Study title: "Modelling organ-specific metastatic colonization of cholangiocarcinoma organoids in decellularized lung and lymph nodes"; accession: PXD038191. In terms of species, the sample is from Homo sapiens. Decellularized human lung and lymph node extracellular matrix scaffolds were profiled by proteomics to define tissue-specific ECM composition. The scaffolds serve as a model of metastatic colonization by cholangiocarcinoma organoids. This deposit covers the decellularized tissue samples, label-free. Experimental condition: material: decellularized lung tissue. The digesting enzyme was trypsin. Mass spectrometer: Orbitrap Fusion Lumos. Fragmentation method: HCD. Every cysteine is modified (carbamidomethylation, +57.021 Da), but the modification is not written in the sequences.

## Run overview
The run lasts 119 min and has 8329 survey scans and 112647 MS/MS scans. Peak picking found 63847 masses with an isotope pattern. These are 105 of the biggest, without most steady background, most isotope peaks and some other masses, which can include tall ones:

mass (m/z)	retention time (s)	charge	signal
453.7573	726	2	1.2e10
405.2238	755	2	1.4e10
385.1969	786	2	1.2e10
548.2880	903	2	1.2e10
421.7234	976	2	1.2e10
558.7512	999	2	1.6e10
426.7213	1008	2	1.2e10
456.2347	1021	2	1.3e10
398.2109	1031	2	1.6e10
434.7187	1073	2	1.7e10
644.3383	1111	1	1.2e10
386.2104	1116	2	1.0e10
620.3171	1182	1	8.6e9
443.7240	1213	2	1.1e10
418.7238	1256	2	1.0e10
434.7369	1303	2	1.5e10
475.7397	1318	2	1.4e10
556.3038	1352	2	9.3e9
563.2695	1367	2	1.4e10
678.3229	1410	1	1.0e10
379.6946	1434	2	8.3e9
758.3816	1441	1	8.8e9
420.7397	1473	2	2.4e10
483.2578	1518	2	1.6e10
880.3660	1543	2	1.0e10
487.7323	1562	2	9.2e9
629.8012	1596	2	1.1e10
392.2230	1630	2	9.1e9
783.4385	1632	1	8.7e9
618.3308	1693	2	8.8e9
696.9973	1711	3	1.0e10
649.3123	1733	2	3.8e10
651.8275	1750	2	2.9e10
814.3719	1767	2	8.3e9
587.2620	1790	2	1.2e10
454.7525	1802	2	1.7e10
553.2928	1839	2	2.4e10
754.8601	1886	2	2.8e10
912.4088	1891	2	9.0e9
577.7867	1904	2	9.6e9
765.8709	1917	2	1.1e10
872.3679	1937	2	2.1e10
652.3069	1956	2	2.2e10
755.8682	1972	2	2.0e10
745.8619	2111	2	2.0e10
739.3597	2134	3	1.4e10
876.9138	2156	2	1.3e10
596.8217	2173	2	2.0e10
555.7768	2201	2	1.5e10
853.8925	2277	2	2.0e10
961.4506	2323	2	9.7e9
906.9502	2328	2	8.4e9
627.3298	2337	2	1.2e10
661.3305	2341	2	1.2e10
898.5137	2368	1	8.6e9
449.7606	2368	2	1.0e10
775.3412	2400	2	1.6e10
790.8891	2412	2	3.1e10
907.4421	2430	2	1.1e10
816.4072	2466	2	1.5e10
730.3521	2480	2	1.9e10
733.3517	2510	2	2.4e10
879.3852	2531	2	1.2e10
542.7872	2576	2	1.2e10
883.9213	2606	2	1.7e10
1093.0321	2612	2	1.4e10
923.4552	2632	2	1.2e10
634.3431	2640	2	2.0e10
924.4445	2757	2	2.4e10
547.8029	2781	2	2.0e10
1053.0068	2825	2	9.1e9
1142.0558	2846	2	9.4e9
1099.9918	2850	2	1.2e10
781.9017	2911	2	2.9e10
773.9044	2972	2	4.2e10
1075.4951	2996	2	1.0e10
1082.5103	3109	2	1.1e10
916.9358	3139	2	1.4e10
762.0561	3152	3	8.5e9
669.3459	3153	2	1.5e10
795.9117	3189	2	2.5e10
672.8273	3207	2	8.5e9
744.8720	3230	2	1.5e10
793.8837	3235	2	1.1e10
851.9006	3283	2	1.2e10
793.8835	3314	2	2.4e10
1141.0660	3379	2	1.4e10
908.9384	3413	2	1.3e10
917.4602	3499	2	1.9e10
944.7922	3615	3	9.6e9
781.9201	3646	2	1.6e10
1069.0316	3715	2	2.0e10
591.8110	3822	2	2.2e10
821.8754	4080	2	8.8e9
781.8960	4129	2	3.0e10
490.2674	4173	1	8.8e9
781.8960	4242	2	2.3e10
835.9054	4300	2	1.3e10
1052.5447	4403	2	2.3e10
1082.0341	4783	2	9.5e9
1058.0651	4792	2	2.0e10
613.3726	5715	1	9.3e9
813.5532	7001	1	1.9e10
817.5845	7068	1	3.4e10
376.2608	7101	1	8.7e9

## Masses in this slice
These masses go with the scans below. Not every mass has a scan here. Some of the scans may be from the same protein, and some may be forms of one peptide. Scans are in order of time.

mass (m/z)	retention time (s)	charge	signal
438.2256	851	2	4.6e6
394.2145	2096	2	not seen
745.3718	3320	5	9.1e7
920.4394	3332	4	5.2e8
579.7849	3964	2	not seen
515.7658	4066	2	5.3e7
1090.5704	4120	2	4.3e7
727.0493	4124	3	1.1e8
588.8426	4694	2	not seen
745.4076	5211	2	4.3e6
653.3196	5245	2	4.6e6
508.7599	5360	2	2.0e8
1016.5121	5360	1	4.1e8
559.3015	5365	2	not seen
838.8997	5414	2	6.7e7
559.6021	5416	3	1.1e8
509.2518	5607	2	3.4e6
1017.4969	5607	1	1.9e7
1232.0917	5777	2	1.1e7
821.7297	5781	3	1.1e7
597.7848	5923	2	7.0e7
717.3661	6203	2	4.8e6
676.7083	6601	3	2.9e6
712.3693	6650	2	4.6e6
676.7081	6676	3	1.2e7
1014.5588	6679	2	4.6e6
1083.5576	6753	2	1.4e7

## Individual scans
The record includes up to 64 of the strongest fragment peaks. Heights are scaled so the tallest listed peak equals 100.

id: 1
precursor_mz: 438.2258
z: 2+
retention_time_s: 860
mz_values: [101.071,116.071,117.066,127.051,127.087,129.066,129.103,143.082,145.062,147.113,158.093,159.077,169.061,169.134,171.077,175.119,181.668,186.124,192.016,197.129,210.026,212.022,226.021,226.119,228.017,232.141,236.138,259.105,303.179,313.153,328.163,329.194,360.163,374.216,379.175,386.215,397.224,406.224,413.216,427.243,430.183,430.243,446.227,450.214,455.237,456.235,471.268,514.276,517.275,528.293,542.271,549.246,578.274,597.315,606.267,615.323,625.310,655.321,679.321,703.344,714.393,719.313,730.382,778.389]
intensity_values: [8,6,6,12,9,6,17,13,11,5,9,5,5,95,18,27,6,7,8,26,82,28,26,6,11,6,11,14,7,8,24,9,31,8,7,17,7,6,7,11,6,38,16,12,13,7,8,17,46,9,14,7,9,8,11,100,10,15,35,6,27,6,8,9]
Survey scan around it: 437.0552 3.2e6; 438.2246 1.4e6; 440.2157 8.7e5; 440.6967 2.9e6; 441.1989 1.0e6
Proposed peptide: PVTQAGM[Oxidation]R
Chance of being right: 0.99
Source protein: Isoform 1 of Complement decay-accelerating factor (CD55, P08174-2)
Ion assignments: 175.12 is y1+ +R | 379.18 is y3+ +GM[Oxidation] | 450.21 is y4+ +A | 578.27 is y5+ +Q | 679.32 is y6+ +T | 778.39 is y7+ +V | 197.13 is b2+ +PV | 158.09 is y1-NH3+ | 386.22 is y4-CH4SO+ | 514.28 is y5-CH4SO+ | 615.32 is y6-CH4SO+ | 714.39 is y7-CH4SO+ | 169.13 is a2+ | 406.22 is precursor-CH4SO++ | 101.07 is immonium Q

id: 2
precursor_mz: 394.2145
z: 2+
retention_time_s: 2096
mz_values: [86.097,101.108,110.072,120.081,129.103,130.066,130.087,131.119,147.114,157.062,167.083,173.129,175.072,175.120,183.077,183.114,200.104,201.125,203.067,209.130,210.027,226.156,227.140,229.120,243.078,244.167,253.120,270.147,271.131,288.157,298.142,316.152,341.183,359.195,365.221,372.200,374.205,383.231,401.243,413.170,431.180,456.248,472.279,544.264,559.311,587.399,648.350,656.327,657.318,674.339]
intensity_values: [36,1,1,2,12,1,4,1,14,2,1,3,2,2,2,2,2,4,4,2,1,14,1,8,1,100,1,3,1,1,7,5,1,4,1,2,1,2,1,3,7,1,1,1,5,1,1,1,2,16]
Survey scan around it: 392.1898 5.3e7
Proposed peptide: LN[Deamidated]SIDPK
Chance of being right: 0.99
Source protein: Collagen alpha-6(VI) chain (COL6A6, A6NMZ7)
Ion assignments: 147.11 is y1+ +K | 244.17 is y2+ +P | 359.20 is y3+ +D | 472.28 is y4+ +I | 559.31 is y5+ +S | 674.34 is y6+ +N[Deamidated] | 229.12 is b2+ +LN[Deamidated] | 316.15 is b3+ +S | 544.26 is b5+ +ID | 129.10 is y1-H2O+ | 130.09 is y1-NH3+ | 226.16 is y2-H2O+ | 227.14 is y2-NH3+ | 341.18 is y3-H2O+ | 656.33 is y6-H2O+ | 657.32 is y6-NH3+ | 298.14 is b3-H2O+ | 201.13 is a2+ | 288.16 is a3+ | 175.07 is int N[Deamidated]S-CO | 203.07 is int N[Deamidated]S | 431.18 is int N[Deamidated]SID | 86.10 is immonium L/I | 101.11 is immonium K

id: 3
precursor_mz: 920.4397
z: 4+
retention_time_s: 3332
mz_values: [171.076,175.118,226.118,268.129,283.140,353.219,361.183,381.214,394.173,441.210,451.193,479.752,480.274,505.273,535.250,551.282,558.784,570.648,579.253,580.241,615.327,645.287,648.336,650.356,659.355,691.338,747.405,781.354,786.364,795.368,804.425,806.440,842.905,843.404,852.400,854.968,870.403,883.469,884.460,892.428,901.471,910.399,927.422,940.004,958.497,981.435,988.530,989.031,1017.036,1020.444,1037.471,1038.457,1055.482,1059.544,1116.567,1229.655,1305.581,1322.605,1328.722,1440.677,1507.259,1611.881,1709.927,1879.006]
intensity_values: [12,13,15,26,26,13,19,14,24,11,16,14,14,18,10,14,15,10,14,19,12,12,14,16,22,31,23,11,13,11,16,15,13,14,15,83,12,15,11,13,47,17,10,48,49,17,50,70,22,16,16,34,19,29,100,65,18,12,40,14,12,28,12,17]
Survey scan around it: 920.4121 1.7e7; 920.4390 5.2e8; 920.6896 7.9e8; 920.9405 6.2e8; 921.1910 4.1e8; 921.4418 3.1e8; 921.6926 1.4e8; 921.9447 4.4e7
Proposed peptide: QGEHLSNSTSAFSTRSDASGTNDFREFVLEMQK as its M+2 isotope
Chance of being right: 0.55
Source protein: Peroxidasin homolog (PXDN, Q92626), if the peptide is right
Ion assignments: 535.25 is y4+ | 268.13 is y4++ | 648.34 is y5+ +L | 747.41 is y6+ +V | 1037.47 is y18++ | 283.14 is b5++ | 892.43 is y15-NH3++

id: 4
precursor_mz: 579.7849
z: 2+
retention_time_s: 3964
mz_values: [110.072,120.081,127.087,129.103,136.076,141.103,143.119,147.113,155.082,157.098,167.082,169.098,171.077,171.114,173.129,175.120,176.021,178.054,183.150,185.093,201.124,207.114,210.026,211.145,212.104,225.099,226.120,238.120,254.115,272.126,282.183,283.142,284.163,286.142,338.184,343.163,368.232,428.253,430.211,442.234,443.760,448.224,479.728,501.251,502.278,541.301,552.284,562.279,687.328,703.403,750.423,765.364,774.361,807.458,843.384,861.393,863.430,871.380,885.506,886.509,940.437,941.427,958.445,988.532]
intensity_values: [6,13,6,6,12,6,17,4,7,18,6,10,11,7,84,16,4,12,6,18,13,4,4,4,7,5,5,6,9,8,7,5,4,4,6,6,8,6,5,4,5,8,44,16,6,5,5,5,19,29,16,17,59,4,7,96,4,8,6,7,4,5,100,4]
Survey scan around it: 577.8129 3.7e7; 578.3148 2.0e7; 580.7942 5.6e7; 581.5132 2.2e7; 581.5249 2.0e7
Proposed peptide: SLPSSWYYR
Chance of being right: 0.99
Source protein: Isoform 1 of Complement decay-accelerating factor (CD55, P08174-2)
Ion assignments: 175.12 is y1+ +R | 338.18 is y2+ +Y | 501.25 is y3+ +Y | 687.33 is y4+ +W | 774.36 is y5+ +S | 861.39 is y6+ +S | 958.45 is y7+ +P | 479.73 is y7++ | 201.12 is b2+ +SL | 843.38 is y6-H2O+ | 940.44 is y7-H2O+ | 941.43 is y7-NH3+ | 173.13 is a2+ | 157.10 is int PS-CO | 167.08 is int PS-H2O | 183.15 is int LP-CO | 185.09 is int PS | 211.15 is int LP | 254.12 is int PSS-H2O | 272.13 is int PSS | 136.08 is immonium Y

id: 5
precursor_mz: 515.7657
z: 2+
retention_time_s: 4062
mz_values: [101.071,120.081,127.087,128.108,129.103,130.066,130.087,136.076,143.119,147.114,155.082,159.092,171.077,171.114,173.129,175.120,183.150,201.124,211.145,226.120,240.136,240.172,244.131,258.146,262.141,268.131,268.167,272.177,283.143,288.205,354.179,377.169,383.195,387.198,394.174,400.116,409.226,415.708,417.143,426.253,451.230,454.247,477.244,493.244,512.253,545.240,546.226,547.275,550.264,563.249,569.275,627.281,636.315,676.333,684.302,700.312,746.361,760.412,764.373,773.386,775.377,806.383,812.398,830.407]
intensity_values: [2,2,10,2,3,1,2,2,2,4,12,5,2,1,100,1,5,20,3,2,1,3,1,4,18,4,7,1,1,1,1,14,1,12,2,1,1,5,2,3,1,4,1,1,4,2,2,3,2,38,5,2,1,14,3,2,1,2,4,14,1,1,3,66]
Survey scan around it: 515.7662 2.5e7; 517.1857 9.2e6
Proposed peptide: SLGPIWDDK
Chance of being right: 0.99
Source protein: Collagen alpha-6(VI) chain (COL6A6, A6NMZ7)
Ion assignments: 147.11 is y1+ +K | 262.14 is y2+ +D | 377.17 is y3+ +D | 563.25 is y4+ +W | 676.33 is y5+ +I | 773.39 is y6+ +P | 387.20 is y6++ | 830.41 is y7+ +G | 415.71 is y7++ | 201.12 is b2+ +SL | 258.15 is b3+ +G | 129.10 is y1-H2O+ | 130.09 is y1-NH3+ | 244.13 is y2-H2O+ | 545.24 is y4-H2O+ | 546.23 is y4-NH3+ | 812.40 is y7-H2O+ | 240.14 is b3-H2O+ | 173.13 is a2+ | 127.09 is int GP-CO | 143.12 is int LG-CO | 155.08 is int GP | 171.11 is int LG | 183.15 is int PI-CO | 211.15 is int PI | 268.17 is int LGP | 417.14 is int WDD | 454.25 is int GPIW | 512.25 is int PIWD | 627.28 is int PIWDD | 159.09 is immonium W

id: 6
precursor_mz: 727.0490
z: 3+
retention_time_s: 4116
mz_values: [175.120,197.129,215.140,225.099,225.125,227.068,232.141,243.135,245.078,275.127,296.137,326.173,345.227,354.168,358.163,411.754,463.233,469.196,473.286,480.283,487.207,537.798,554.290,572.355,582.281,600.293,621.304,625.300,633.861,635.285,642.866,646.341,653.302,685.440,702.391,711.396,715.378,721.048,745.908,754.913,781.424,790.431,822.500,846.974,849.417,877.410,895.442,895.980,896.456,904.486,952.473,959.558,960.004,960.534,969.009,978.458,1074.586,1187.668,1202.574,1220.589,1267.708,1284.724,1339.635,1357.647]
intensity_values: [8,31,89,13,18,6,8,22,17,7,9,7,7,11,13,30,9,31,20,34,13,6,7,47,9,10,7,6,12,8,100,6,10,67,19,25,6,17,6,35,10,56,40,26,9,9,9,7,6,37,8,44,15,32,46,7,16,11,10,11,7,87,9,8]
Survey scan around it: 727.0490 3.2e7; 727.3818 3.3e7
Proposed peptide: ELEDLASHPLDHHLVQLGR
Chance of being right: 0.99
Source protein: Collagen alpha-6(VI) chain (COL6A6, A6NMZ7)
Ion assignments: 175.12 is y1+ +R | 232.14 is y2+ +G | 345.23 is y3+ +L | 473.29 is y4+ +Q | 572.36 is y5+ +V | 685.44 is y6+ +L | 822.50 is y7+ +H | 411.75 is y7++ | 959.56 is y8+ +H | 480.28 is y8++ | 1074.59 is y9+ +D | 537.80 is y9++ | 1187.67 is y10+ +L | 1284.72 is y11+ +P | 642.87 is y11++ | 711.40 is y12++ +H | 754.91 is y13++ +S | 790.43 is y14++ +A | 846.97 is y15++ +L | 904.49 is y16++ +D | 969.01 is y17++ +E | 646.34 is y17+++ | 243.14 is b2+ +EL | 487.21 is b4+ +ED | 600.29 is b5+ +L | 1220.59 is b11+ | 1357.65 is b12+ +H | 1267.71 is y11-NH3+ | 633.86 is y11-H2O++ | 702.39 is y12-H2O++ | 745.91 is y13-H2O++ | 781.42 is y14-H2O++ | 895.98 is y16-NH3++ | 960.00 is y17-H2O++ | 225.13 is b2-H2O+ | 354.17 is b3-H2O+ | 469.20 is b4-H2O+ | 582.28 is b5-H2O+ | 877.41 is b8-H2O+ | 1202.57 is b11-H2O+ | 1339.64 is b12-H2O+ | 215.14 is a2+ | 721.05 is precursor-H2O+++ | 225.10 is int SH | 227.07 is int ED-H2O | 245.08 is int ED | 275.13 is int HH | 296.14 is int ASH | 326.17 is int PLD | 358.16 is int LED | 463.23 is int HPLD

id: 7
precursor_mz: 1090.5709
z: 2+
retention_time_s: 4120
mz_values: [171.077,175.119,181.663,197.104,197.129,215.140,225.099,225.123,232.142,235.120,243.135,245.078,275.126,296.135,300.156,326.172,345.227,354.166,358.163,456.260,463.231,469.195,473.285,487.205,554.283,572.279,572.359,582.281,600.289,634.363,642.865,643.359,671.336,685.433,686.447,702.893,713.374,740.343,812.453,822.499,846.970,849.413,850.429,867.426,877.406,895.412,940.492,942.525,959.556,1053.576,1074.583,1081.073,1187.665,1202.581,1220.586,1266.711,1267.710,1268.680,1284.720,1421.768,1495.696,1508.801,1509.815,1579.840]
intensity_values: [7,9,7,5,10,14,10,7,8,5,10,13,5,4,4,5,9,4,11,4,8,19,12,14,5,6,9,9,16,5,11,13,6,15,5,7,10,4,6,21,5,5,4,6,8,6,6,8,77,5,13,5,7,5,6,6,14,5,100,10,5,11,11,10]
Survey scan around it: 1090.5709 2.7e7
Proposed peptide: ELEDLASHPLDHHLVQLGR as its M+1 isotope
Chance of being right: 0.99
Source protein: Collagen alpha-6(VI) chain (COL6A6, A6NMZ7)
Ion assignments: 175.12 is y1+ +R | 232.14 is y2+ +G | 345.23 is y3+ +L | 473.29 is y4+ +Q | 572.36 is y5+ +V | 685.43 is y6+ +L | 822.50 is y7+ +H | 959.56 is y8+ +H | 1074.58 is y9+ +D | 1187.67 is y10+ +L | 1284.72 is y11+ +P | 642.87 is y11++ | 1421.77 is y12+ +H | 1508.80 is y13+ +S | 1579.84 is y14+ +A | 846.97 is y15++ +L | 243.14 is b2+ +EL | 487.21 is b4+ +ED | 600.29 is b5+ +L | 671.34 is b6+ +A | 895.41 is b8+ +SH | 1220.59 is b11+ +PLD | 456.26 is y4-NH3+ | 942.53 is y8-NH3+ | 1266.71 is y11-H2O+ | 1267.71 is y11-NH3+ | 225.12 is b2-H2O+ | 354.17 is b3-H2O+ | 469.20 is b4-H2O+ | 582.28 is b5-H2O+ | 740.34 is b7-H2O+ | 877.41 is b8-H2O+ | 1202.58 is b11-H2O+ | 215.14 is a2+ | 867.43 is a8+ | 1081.07 is precursor-H2O++ | 197.10 is int SH-CO | 225.10 is int SH | 235.12 is int HP | 245.08 is int ED | 275.13 is int HH | 296.14 is int ASH | 300.16 is int DLA | 326.17 is int PLD | 358.16 is int LED | 463.23 is int HPLD | 713.37 is int PLDHHL | 1509.82 is y13+ isotope

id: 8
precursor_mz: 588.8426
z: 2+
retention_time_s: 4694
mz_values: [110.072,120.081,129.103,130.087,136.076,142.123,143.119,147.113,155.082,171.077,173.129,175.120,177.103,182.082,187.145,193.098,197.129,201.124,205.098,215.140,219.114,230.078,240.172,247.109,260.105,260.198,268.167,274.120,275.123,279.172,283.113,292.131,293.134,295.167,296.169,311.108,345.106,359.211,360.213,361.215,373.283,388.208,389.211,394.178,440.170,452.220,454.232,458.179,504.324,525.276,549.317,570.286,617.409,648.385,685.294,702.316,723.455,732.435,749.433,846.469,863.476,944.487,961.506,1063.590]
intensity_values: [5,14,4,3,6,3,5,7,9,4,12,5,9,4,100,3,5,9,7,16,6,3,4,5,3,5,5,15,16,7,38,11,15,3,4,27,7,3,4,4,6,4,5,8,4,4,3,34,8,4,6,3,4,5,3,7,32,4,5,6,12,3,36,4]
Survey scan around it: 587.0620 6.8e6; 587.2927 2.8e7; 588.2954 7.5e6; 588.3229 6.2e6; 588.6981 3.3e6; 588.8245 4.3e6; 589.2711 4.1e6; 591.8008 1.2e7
Proposed peptide: ITVNTVINFR
Chance of being right: 0.95
Source protein: Fibulin-5 (FBLN5, Q9UBX5)
Ion assignments: 175.12 is y1+ +R | 549.32 is y4+ +INF | 648.39 is y5+ +V | 749.43 is y6+ +T | 863.48 is y7+ +N | 1063.59 is y9+ +TV | 215.14 is b2+ +IT | 197.13 is b2-H2O+ | 187.15 is a2+ | 120.08 is immonium F

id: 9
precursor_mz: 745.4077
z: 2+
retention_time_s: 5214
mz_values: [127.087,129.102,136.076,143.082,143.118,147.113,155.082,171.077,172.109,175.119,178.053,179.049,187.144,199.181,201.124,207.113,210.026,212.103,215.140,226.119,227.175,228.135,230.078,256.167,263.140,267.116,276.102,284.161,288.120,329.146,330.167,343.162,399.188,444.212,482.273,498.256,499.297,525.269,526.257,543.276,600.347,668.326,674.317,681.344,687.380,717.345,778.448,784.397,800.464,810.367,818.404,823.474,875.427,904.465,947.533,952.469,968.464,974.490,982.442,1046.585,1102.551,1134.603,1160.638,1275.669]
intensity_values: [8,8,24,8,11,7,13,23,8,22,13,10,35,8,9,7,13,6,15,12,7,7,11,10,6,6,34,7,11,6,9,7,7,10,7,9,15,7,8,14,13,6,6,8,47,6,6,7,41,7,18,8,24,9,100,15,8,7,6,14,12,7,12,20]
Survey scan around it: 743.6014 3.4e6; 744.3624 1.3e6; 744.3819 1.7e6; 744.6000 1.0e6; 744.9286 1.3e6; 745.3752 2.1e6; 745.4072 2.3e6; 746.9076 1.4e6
Proposed peptide: TLDNVFLSTPNLR
Chance of being right: 0.99
Source protein: Collagen alpha-6(VI) chain (COL6A6, A6NMZ7)
Ion assignments: 175.12 is y1+ +R | 499.30 is y4+ +PNL | 600.35 is y5+ +T | 687.38 is y6+ +S | 800.46 is y7+ +L | 947.53 is y8+ +F | 1160.64 is y10+ +NV | 1275.67 is y11+ +D | 215.14 is b2+ +TL | 330.17 is b3+ +D | 444.21 is b4+ +N | 543.28 is b5+ +V | 482.27 is y4-NH3+ | 525.27 is b5-H2O+ | 526.26 is b5-NH3+ | 974.49 is b9-NH3+ | 187.14 is a2+ | 201.12 is int LS | 212.10 is int PN | 228.14 is int NL | 230.08 is int DN | 329.15 is int DNV | 343.16 is int LDN

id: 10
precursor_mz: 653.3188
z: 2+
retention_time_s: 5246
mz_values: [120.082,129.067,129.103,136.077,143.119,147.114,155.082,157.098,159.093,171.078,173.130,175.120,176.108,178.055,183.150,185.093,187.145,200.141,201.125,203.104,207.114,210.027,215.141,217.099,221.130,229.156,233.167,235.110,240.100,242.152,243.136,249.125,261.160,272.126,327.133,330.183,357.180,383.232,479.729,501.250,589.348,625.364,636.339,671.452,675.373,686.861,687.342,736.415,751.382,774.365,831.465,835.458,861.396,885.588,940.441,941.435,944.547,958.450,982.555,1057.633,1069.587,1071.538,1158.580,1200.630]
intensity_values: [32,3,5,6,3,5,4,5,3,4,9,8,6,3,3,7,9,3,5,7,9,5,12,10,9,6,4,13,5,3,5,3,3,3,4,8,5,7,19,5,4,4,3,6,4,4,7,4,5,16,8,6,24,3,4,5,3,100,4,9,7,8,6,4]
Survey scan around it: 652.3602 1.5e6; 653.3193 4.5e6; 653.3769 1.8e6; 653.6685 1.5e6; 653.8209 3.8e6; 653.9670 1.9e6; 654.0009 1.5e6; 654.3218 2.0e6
Compared with scan 4, this peptide measures about 147.07 Da heavier. The peaks in common include scan 4's y1+, y3+, y5+, y6+, y7+ and y7++.
Proposed peptide: FSLPSSWYYR
Chance of being right: 0.99
Source protein: Isoform 1 of Complement decay-accelerating factor (CD55, P08174-2)
Ion assignments: 175.12 is y1+ +R | 501.25 is y3+ +YY | 774.37 is y5+ +SW | 861.40 is y6+ +S | 958.45 is y7+ +P | 479.73 is y7++ | 1071.54 is y8+ +L | 235.11 is b2+ +FS | 940.44 is y7-H2O+ | 217.10 is b2-H2O+ | 330.18 is b3-H2O+ | 207.11 is a2+ | 157.10 is int PS-CO | 173.13 is int SL-CO | 185.09 is int PS | 201.13 is int SL | 272.13 is int PSS | 120.08 is immonium F | 136.08 is immonium Y | 159.09 is immonium W

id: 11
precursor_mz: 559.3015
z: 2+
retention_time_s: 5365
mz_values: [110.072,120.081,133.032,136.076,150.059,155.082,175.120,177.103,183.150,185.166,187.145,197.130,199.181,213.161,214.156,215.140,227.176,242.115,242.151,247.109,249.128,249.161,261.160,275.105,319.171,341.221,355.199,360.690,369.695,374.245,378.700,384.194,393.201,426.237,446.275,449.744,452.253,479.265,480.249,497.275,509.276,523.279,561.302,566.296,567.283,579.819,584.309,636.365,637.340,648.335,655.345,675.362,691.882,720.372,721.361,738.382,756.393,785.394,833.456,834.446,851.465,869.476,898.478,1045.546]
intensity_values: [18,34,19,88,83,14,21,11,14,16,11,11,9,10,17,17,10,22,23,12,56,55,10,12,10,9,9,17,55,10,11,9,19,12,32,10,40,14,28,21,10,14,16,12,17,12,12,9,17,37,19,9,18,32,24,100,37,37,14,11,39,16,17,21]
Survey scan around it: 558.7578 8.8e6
Proposed peptide: QTGPISATLVM
Chance of being right: 0.99
Source protein: Fibulin-5 (FBLN5, Q9UBX5)
Ion assignments: 150.06 is y1+ +M | 249.13 is y2+ +V | 384.19 is b4+ | 497.28 is b5+ +I | 584.31 is b6+ +S | 655.35 is b7+ +A | 756.39 is b8+ +T | 869.48 is b9+ +L | 479.27 is b5-H2O+ | 480.25 is b5-NH3+ | 566.30 is b6-H2O+ | 567.28 is b6-NH3+ | 637.34 is b7-H2O+ | 738.38 is b8-H2O+ | 851.47 is b9-H2O+ | 355.20 is int GPIS

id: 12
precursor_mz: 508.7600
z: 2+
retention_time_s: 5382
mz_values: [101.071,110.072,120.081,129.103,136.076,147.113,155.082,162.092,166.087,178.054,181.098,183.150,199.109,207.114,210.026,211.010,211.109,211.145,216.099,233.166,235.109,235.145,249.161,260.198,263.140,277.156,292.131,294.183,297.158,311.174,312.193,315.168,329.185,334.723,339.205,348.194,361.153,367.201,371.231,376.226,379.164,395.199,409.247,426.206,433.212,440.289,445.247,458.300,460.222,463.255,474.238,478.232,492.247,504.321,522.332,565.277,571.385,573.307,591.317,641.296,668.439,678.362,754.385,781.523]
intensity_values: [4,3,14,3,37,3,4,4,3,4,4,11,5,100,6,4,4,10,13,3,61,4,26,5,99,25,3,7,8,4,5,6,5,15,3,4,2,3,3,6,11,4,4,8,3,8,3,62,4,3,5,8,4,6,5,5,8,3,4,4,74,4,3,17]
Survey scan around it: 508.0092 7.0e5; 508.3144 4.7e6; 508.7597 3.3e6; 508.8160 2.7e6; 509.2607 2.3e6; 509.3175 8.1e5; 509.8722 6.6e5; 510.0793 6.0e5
Proposed peptide: IYVSQYPF
Chance of being right: 0.99
Source protein: Fibulin-5 (FBLN5, Q9UBX5)
Ion assignments: 166.09 is y1+ +F | 263.14 is y2+ +P | 426.21 is y3+ +Y | 641.30 is y5+ +SQ | 277.16 is b2+ +IY | 376.23 is b3+ +V | 463.26 is b4+ +S | 591.32 is b5+ +Q | 754.39 is b6+ +Y | 445.25 is b4-H2O+ | 573.31 is b5-H2O+ | 249.16 is a2+ | 297.16 is int VSQ-H2O | 315.17 is int VSQ | 361.15 is int SQY-H2O | 379.16 is int SQY | 478.23 is int YVSQ | 101.07 is immonium Q | 120.08 is immonium F | 136.08 is immonium Y

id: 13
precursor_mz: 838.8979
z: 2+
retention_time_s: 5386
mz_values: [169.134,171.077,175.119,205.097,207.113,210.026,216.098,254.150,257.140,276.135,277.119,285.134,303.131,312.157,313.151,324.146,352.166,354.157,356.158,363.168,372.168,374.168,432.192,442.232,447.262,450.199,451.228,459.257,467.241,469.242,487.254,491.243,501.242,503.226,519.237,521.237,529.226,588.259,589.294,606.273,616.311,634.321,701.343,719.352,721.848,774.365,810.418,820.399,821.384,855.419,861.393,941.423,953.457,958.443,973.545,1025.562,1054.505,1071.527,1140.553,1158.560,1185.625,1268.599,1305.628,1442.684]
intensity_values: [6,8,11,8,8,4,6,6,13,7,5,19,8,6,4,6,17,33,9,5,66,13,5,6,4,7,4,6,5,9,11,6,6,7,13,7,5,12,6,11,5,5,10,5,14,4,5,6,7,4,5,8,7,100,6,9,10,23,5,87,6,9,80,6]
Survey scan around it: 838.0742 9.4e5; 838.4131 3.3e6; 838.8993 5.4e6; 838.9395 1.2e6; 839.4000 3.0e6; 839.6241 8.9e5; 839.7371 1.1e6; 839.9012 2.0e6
Compared with scan 10, this peptide measures about 371.16 Da heavier. The peaks in common include that scan's y1+, y3+, y5+, y6+, y7+ and y8+. Moved by the same mass: that scan's b2+ to 606.27 (b5+ here).
Proposed peptide: SFHFSLPSSWYYR
Chance of being right: 0.99
Source protein: Isoform 1 of Complement decay-accelerating factor (CD55, P08174-2)
Ion assignments: 175.12 is y1+ +R | 501.24 is y3+ +YY | 774.37 is y5+ +SW | 861.39 is y6+ +S | 958.44 is y7+ +P | 1071.53 is y8+ +L | 1158.56 is y9+ +S | 1305.63 is y10+ +F | 1442.68 is y11+ +H | 721.85 is y11++ | 372.17 is b3+ +SFH | 519.24 is b4+ +F | 606.27 is b5+ +S | 719.35 is b6+ +L | 941.42 is y7-NH3+ | 1054.51 is y8-NH3+ | 1140.55 is y9-H2O+ | 354.16 is b3-H2O+ | 588.26 is b5-H2O+ | 701.34 is b6-H2O+ | 207.11 is a2+ | 491.24 is a4+ | 257.14 is int FH-CO | 285.13 is int FH

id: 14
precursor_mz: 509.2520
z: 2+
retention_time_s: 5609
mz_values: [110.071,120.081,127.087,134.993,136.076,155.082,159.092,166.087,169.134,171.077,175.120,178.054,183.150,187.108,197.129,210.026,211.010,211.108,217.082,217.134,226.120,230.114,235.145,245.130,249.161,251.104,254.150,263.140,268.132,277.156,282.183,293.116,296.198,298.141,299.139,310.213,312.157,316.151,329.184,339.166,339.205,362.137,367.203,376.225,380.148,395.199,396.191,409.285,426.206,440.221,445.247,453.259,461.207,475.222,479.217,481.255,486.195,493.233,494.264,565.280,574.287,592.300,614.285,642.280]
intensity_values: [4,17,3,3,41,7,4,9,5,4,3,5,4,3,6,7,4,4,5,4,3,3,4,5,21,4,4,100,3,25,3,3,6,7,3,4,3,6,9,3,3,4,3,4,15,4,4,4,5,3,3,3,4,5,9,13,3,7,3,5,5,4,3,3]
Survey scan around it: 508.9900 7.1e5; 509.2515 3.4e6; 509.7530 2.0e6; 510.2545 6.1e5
Compared with scan 12, this peptide measures about 0.98 Da heavier. The peaks in common include scan 12's b2+, b3+, y1+, y2+ and y3+. Moved by the same mass: scan 12's b5+ to 592.30, y5+ to 642.28.
Proposed peptide: IYVSQ[Deamidated]YPF
Chance of being right: 0.98
Source protein: Fibulin-5 (FBLN5, Q9UBX5)
Ion assignments: 166.09 is y1+ +F | 263.14 is y2+ +P | 426.21 is y3+ +Y | 642.28 is y5+ +SQ[Deamidated] | 277.16 is b2+ +IY | 376.23 is b3+ +V | 592.30 is b5+ +SQ[Deamidated] | 245.13 is y2-H2O+ | 445.25 is b4-H2O+ | 574.29 is b5-H2O+ | 249.16 is a2+ | 187.11 is int VS | 217.08 is int SQ[Deamidated] | 293.12 is int Q[Deamidated]Y | 298.14 is int VSQ[Deamidated]-H2O | 316.15 is int VSQ[Deamidated] | 362.14 is int SQ[Deamidated]Y-H2O | 380.15 is int SQ[Deamidated]Y | 479.22 is int YVSQ[Deamidated] | 120.08 is immonium F | 136.08 is immonium Y

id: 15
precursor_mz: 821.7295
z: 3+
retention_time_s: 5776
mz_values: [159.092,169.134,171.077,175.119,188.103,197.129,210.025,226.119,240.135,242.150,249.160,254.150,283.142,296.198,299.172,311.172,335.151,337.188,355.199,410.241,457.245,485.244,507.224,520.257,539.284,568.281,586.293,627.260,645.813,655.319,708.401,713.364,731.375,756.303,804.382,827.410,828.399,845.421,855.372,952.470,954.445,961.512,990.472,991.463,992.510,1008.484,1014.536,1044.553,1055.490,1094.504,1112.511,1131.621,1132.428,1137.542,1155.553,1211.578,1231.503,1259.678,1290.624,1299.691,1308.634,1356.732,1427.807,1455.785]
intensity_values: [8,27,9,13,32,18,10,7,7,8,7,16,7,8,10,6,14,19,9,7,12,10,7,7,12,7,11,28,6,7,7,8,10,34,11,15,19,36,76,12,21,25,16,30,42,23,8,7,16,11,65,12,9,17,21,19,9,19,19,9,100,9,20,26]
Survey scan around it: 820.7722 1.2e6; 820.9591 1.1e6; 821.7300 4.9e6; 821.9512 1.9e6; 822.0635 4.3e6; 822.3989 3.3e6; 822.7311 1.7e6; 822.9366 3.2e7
Proposed peptide: QPYITQNYFPVGTVVEYECR
Chance of being right: 0.99
Source protein: Isoform 1 of Complement decay-accelerating factor (CD55, P08174-2) (or a close relative)
Ion assignments: 175.12 is y1+ +R | 335.15 is y2+ +C | 627.26 is y4+ +YE | 756.30 is y5+ +E | 855.37 is y6+ +V | 954.45 is y7+ +V | 1055.49 is y8+ +T | 1112.51 is y9+ +G | 1211.58 is y10+ +V | 1308.63 is y11+ +P | 226.12 is b2+ +QP | 731.38 is b6+ | 845.42 is b7+ +N | 1008.48 is b8+ +Y | 1155.55 is b9+ +F | 1094.50 is y9-H2O+ | 1290.62 is y11-H2O+ | 645.81 is y11-H2O++ | 485.24 is b4-NH3+ | 586.29 is b5-NH3+ | 713.36 is b6-H2O+ | 827.41 is b7-H2O+ | 828.40 is b7-NH3+ | 990.47 is b8-H2O+ | 991.46 is b8-NH3+ | 1137.54 is b9-H2O+ | 169.13 is int PV-CO | 197.13 is int PV | 254.15 is int PVG | 355.20 is int PVGT | 457.25 is int ITQN | 507.22 is int TQNY

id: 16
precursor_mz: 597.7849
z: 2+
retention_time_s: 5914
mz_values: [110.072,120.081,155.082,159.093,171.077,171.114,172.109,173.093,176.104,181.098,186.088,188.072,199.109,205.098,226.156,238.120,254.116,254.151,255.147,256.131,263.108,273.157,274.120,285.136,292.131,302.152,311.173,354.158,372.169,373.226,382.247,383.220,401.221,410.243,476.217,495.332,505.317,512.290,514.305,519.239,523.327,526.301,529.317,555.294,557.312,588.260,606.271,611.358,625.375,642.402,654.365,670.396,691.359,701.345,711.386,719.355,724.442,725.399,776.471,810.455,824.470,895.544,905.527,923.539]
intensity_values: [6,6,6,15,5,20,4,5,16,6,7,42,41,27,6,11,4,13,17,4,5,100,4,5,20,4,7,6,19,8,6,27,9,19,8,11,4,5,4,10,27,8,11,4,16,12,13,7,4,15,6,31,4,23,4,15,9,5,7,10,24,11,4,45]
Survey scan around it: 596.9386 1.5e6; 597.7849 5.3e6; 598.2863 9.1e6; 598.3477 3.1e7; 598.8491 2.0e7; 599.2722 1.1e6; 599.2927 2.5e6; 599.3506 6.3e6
Compared with scan 13, this peptide measures about 482.23 Da lighter. Recurring here: scan 13's b3+, b4+, b5+ and b6+. Moved by the same mass: that scan's y5+ to 292.13 (y2+ here), y7+ to 476.22 (y4+ here).
Proposed peptide: SFHFSLPSSW
Chance of being right: 0.99
Source protein: Isoform 1 of Complement decay-accelerating factor (CD55, P08174-2)
Ion assignments: 205.10 is y1+ +W | 292.13 is y2+ +S | 476.22 is y4+ +PS | 372.17 is b3+ +SFH | 519.24 is b4+ +F | 606.27 is b5+ +S | 719.36 is b6+ +L | 274.12 is y2-H2O+ | 354.16 is b3-H2O+ | 588.26 is b5-H2O+ | 701.35 is b6-H2O+ | 691.36 is a6+ | 110.07 is immonium H | 120.08 is immonium F | 159.09 is immonium W

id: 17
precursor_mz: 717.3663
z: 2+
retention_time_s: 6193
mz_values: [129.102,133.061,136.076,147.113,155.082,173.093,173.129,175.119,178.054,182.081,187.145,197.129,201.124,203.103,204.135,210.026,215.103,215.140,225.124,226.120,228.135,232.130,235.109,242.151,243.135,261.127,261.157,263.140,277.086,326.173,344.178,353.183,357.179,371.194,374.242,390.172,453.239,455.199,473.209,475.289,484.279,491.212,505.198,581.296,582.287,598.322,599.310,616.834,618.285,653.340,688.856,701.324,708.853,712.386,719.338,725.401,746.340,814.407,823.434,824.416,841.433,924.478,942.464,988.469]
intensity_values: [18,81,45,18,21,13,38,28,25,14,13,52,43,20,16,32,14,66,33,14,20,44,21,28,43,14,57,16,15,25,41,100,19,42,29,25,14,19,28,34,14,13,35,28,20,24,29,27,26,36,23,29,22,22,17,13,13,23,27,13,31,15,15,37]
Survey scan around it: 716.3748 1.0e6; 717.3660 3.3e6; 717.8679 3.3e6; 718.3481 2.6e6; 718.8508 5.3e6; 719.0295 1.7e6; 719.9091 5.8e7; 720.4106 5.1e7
Proposed peptide: EIQLDLEM[Oxidation]ITVN
Chance of being right: 0.99
Source protein: Fibulin-5 (FBLN5, Q9UBX5)
Ion assignments: 133.06 is y1+ +N | 232.13 is y2+ +V | 243.14 is b2+ +EI | 371.19 is b3+ +Q | 484.28 is b4+ +L | 599.31 is b5+ +D | 712.39 is b6+ +L | 841.43 is b7+ +E | 988.47 is b8+ +M[Oxidation] | 215.10 is y2-NH3+ | 225.12 is b2-H2O+ | 353.18 is b3-H2O+ | 581.30 is b5-H2O+ | 215.14 is a2+ | 708.85 is precursor-NH3++ | 357.18 is int QLD | 390.17 is int LEM[Oxidation] | 505.20 is int DLEM[Oxidation]

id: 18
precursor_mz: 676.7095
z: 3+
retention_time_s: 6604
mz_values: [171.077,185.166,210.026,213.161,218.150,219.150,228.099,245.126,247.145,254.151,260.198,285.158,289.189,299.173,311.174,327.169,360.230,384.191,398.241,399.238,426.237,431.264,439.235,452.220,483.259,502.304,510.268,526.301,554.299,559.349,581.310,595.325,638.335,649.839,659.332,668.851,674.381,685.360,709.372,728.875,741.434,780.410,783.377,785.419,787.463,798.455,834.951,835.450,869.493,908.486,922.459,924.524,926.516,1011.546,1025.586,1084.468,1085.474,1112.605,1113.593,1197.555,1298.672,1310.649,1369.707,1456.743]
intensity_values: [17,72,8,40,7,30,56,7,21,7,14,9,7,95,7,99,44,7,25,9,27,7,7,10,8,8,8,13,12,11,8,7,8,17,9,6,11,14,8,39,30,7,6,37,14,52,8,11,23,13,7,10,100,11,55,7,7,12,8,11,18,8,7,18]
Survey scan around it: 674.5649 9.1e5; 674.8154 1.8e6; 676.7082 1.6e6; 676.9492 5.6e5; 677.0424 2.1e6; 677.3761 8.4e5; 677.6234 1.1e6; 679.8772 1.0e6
Proposed peptide: VIFVISAGETSHLDGEILK
Chance of being right: 0.99
Source protein: Collagen alpha-6(VI) chain (COL6A6, A6NMZ7)
Ion assignments: 260.20 is y2+ +LK | 559.35 is y5+ +GEI | 674.38 is y6+ +D | 787.46 is y7+ +L | 924.52 is y8+ +H | 1112.61 is y10+ +TS | 1298.67 is y12+ +GE | 649.84 is y12++ | 1369.71 is y13+ +A | 685.36 is y13++ | 1456.74 is y14+ +S | 728.88 is y14++ | 785.42 is y15++ +I | 834.95 is y16++ +V | 908.49 is y17++ +F | 213.16 is b2+ +VI | 360.23 is b3+ +F | 185.17 is a2+ | 439.24 is int TSHL | 835.45 is y16++ isotope

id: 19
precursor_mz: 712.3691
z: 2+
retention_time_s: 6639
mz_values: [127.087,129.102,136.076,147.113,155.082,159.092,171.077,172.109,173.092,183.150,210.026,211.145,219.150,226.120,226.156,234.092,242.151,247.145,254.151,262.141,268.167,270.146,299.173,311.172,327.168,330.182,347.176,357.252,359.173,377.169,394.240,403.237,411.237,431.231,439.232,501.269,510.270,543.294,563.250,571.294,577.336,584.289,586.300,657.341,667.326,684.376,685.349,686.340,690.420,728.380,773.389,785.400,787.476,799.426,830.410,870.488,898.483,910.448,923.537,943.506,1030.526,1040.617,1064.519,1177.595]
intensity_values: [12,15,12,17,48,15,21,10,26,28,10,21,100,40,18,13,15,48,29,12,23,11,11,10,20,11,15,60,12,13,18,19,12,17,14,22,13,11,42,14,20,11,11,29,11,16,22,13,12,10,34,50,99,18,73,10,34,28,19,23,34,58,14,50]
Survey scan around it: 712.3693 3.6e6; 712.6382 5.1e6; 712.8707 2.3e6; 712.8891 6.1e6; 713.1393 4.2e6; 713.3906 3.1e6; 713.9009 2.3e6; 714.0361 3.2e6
Compared with scan 5, the neutral mass is about 393.21 Da heavier. Shared peaks include scan 5's y1+, y2+, y3+, y4+, y6+ and y7+.
Proposed peptide: FVFSLGPIWDDK
Chance of being right: 0.99
Source protein: Collagen alpha-6(VI) chain (COL6A6, A6NMZ7)
Ion assignments: 147.11 is y1+ +K | 262.14 is y2+ +D | 377.17 is y3+ +D | 563.25 is y4+ +W | 773.39 is y6+ +PI | 830.41 is y7+ +G | 1030.53 is y9+ +SL | 1177.60 is y10+ +F | 247.15 is b2+ +FV | 129.10 is y1-H2O+ | 219.15 is a2+ | 268.17 is int LGP | 159.09 is immonium W

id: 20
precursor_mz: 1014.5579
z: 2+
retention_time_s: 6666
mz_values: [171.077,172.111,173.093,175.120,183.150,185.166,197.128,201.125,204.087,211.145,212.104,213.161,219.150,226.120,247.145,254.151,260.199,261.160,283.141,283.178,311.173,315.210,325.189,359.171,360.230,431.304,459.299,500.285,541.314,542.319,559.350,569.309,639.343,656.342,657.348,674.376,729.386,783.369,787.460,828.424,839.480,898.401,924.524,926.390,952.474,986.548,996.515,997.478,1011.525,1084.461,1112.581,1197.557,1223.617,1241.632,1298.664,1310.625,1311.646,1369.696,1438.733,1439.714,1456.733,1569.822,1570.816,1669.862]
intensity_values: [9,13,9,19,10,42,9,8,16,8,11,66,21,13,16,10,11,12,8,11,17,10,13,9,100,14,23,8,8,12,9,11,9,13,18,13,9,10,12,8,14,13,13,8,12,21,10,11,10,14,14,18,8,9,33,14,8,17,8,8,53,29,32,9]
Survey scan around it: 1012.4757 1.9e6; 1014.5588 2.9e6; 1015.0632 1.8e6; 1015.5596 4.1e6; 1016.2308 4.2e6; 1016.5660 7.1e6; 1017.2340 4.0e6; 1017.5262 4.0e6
Same neutral mass as scan 18, at another charge. Shared peaks include that scan's b3+, y2+, y5+, y6+, y8+, y12+, y13+ and y14+.
Proposed peptide: VIFVISAGETSHLDGEILK
Chance of being right: 0.99
Source protein: Collagen alpha-6(VI) chain (COL6A6, A6NMZ7)
Ion assignments: 260.20 is y2+ +LK | 559.35 is y5+ +GEI | 674.38 is y6+ +D | 924.52 is y8+ +HL | 1241.63 is y11+ +ETS | 1298.66 is y12+ +G | 1369.70 is y13+ +A | 1456.73 is y14+ +S | 1569.82 is y15+ +I | 213.16 is b2+ +VI | 360.23 is b3+ +F | 459.30 is b4+ +V | 828.42 is b16++ | 542.32 is y5-NH3+ | 657.35 is y6-NH3+ | 1438.73 is y14-H2O+ | 1439.71 is y14-NH3+ | 185.17 is a2+ | 431.30 is a4+ | 201.13 is int IS | 219.15 is int FV-CO | 247.15 is int FV | 261.16 is int IF | 1570.82 is y15+ isotope

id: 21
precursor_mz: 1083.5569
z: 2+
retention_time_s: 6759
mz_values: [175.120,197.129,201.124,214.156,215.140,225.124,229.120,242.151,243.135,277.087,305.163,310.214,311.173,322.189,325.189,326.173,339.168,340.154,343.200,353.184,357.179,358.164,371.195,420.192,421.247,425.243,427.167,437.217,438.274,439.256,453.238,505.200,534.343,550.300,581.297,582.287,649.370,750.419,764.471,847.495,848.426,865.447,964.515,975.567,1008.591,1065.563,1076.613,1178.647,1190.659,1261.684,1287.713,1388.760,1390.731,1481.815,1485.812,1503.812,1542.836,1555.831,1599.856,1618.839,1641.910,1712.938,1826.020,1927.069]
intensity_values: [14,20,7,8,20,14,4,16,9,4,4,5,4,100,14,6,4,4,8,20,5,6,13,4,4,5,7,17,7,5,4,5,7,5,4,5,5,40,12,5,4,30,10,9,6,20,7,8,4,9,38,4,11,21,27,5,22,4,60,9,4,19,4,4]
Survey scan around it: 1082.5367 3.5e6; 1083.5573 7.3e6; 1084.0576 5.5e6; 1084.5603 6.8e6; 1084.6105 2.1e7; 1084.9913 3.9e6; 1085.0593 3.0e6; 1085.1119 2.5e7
Relative to scan 17, the neutral mass is about 732.38 Da heavier. The peaks in common include that scan's b2+ and b3+. Shifted by that mass: scan 17's y1+ to 865.45 (y7+ here), y2+ to 964.52 (y8+ here).
Proposed peptide: EIQLDLEM[Oxidation]ITVN[Deamidated]TVIN[Deamidated]FR
Chance of being right: 0.99
Source protein: Fibulin-5 (FBLN5, Q9UBX5)
Ion assignments: 175.12 is y1+ +R | 322.19 is y2+ +F | 437.22 is y3+ +N[Deamidated] | 550.30 is y4+ +I | 649.37 is y5+ +V | 750.42 is y6+ +T | 865.45 is y7+ +N[Deamidated] | 964.52 is y8+ +V | 1065.56 is y9+ +T | 1178.65 is y10+ +I | 243.14 is b2+ +EI | 371.20 is b3+ +Q | 305.16 is y2-NH3+ | 420.19 is y3-NH3+ | 848.43 is y7-NH3+ | 1261.68 is y11-CH4SO+ | 1390.73 is y12-CH4SO+ | 1503.81 is y13-CH4SO+ | 1618.84 is y14-CH4SO+ | 225.12 is b2-H2O+ | 353.18 is b3-H2O+ | 581.30 is b5-H2O+ | 215.14 is a2+ | 343.20 is a3+ | 201.12 is int TV | 214.16 is int IQ-CO | 229.12 is int LD | 242.15 is int IQ | 277.09 is int EM[Oxidation] | 340.15 is int DLE-H2O | 357.18 is int QLD | 358.16 is int DLE | 505.20 is int DLEM[Oxidation]

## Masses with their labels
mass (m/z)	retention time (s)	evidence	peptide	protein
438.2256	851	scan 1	PVTQAGM[Oxidation]R	CD55
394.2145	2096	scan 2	LN[Deamidated]SIDPK	COL6A6
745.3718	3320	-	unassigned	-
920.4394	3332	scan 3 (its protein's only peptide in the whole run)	QGEHLSNSTSAFSTRSDASGTNDFREFVLEMQK as its M+2 isotope (uncertain)	PXDN, if the peptide is right (rests on one peptide)
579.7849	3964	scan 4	SLPSSWYYR	CD55
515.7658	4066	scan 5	SLGPIWDDK	COL6A6
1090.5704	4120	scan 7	ELEDLASHPLDHHLVQLGR as its M+1 isotope	COL6A6
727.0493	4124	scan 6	ELEDLASHPLDHHLVQLGR	COL6A6
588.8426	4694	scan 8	ITVNTVINFR	FBLN5
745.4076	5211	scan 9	TLDNVFLSTPNLR	COL6A6
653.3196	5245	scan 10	FSLPSSWYYR	CD55
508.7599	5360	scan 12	IYVSQYPF	FBLN5
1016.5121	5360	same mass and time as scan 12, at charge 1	IYVSQYPF	FBLN5
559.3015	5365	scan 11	QTGPISATLVM	FBLN5
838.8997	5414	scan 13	SFHFSLPSSWYYR	CD55
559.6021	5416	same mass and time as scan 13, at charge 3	SFHFSLPSSWYYR	CD55
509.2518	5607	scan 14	IYVSQ[Deamidated]YPF	FBLN5
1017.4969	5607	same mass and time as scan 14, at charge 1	IYVSQ[Deamidated]YPF	FBLN5
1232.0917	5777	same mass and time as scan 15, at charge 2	QPYITQNYFPVGTVVEYECR	CD55 (or a close relative)
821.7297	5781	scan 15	QPYITQNYFPVGTVVEYECR	CD55 (or a close relative)
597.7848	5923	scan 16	SFHFSLPSSW	CD55
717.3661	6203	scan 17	EIQLDLEM[Oxidation]ITVN	FBLN5
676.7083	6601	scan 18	VIFVISAGETSHLDGEILK	COL6A6
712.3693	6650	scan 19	FVFSLGPIWDDK	COL6A6
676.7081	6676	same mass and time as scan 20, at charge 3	VIFVISAGETSHLDGEILK	COL6A6
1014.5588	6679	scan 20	VIFVISAGETSHLDGEILK	COL6A6
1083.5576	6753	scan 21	EIQLDLEM[Oxidation]ITVN[Deamidated]TVIN[Deamidated]FR	FBLN5

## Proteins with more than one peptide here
- Scans 1, 4, 10, 13, 15 and 16: 6 peptides of Isoform 1 of Complement decay-accelerating factor (CD55, P08174-2). These scans cover residues 111-130, 364-371 and 388-400 of its 440 residues. 1 of the peptides could also come from a close relative.
- Scans 2, 5, 6, 7, 9, 18, 19 and 20: 6 peptides of Collagen alpha-6(VI) chain (COL6A6, A6NMZ7). These scans cover residues 2068-2080, 2084-2102, 2116-2146 and 2185-2191 of its 2263 residues.
- Scans 8, 11, 12, 14, 17 and 21: 5 peptides of Fibulin-5 (FBLN5, Q9UBX5). These scans cover residues 396-406, 415-432 and 441-448 of its 448 residues.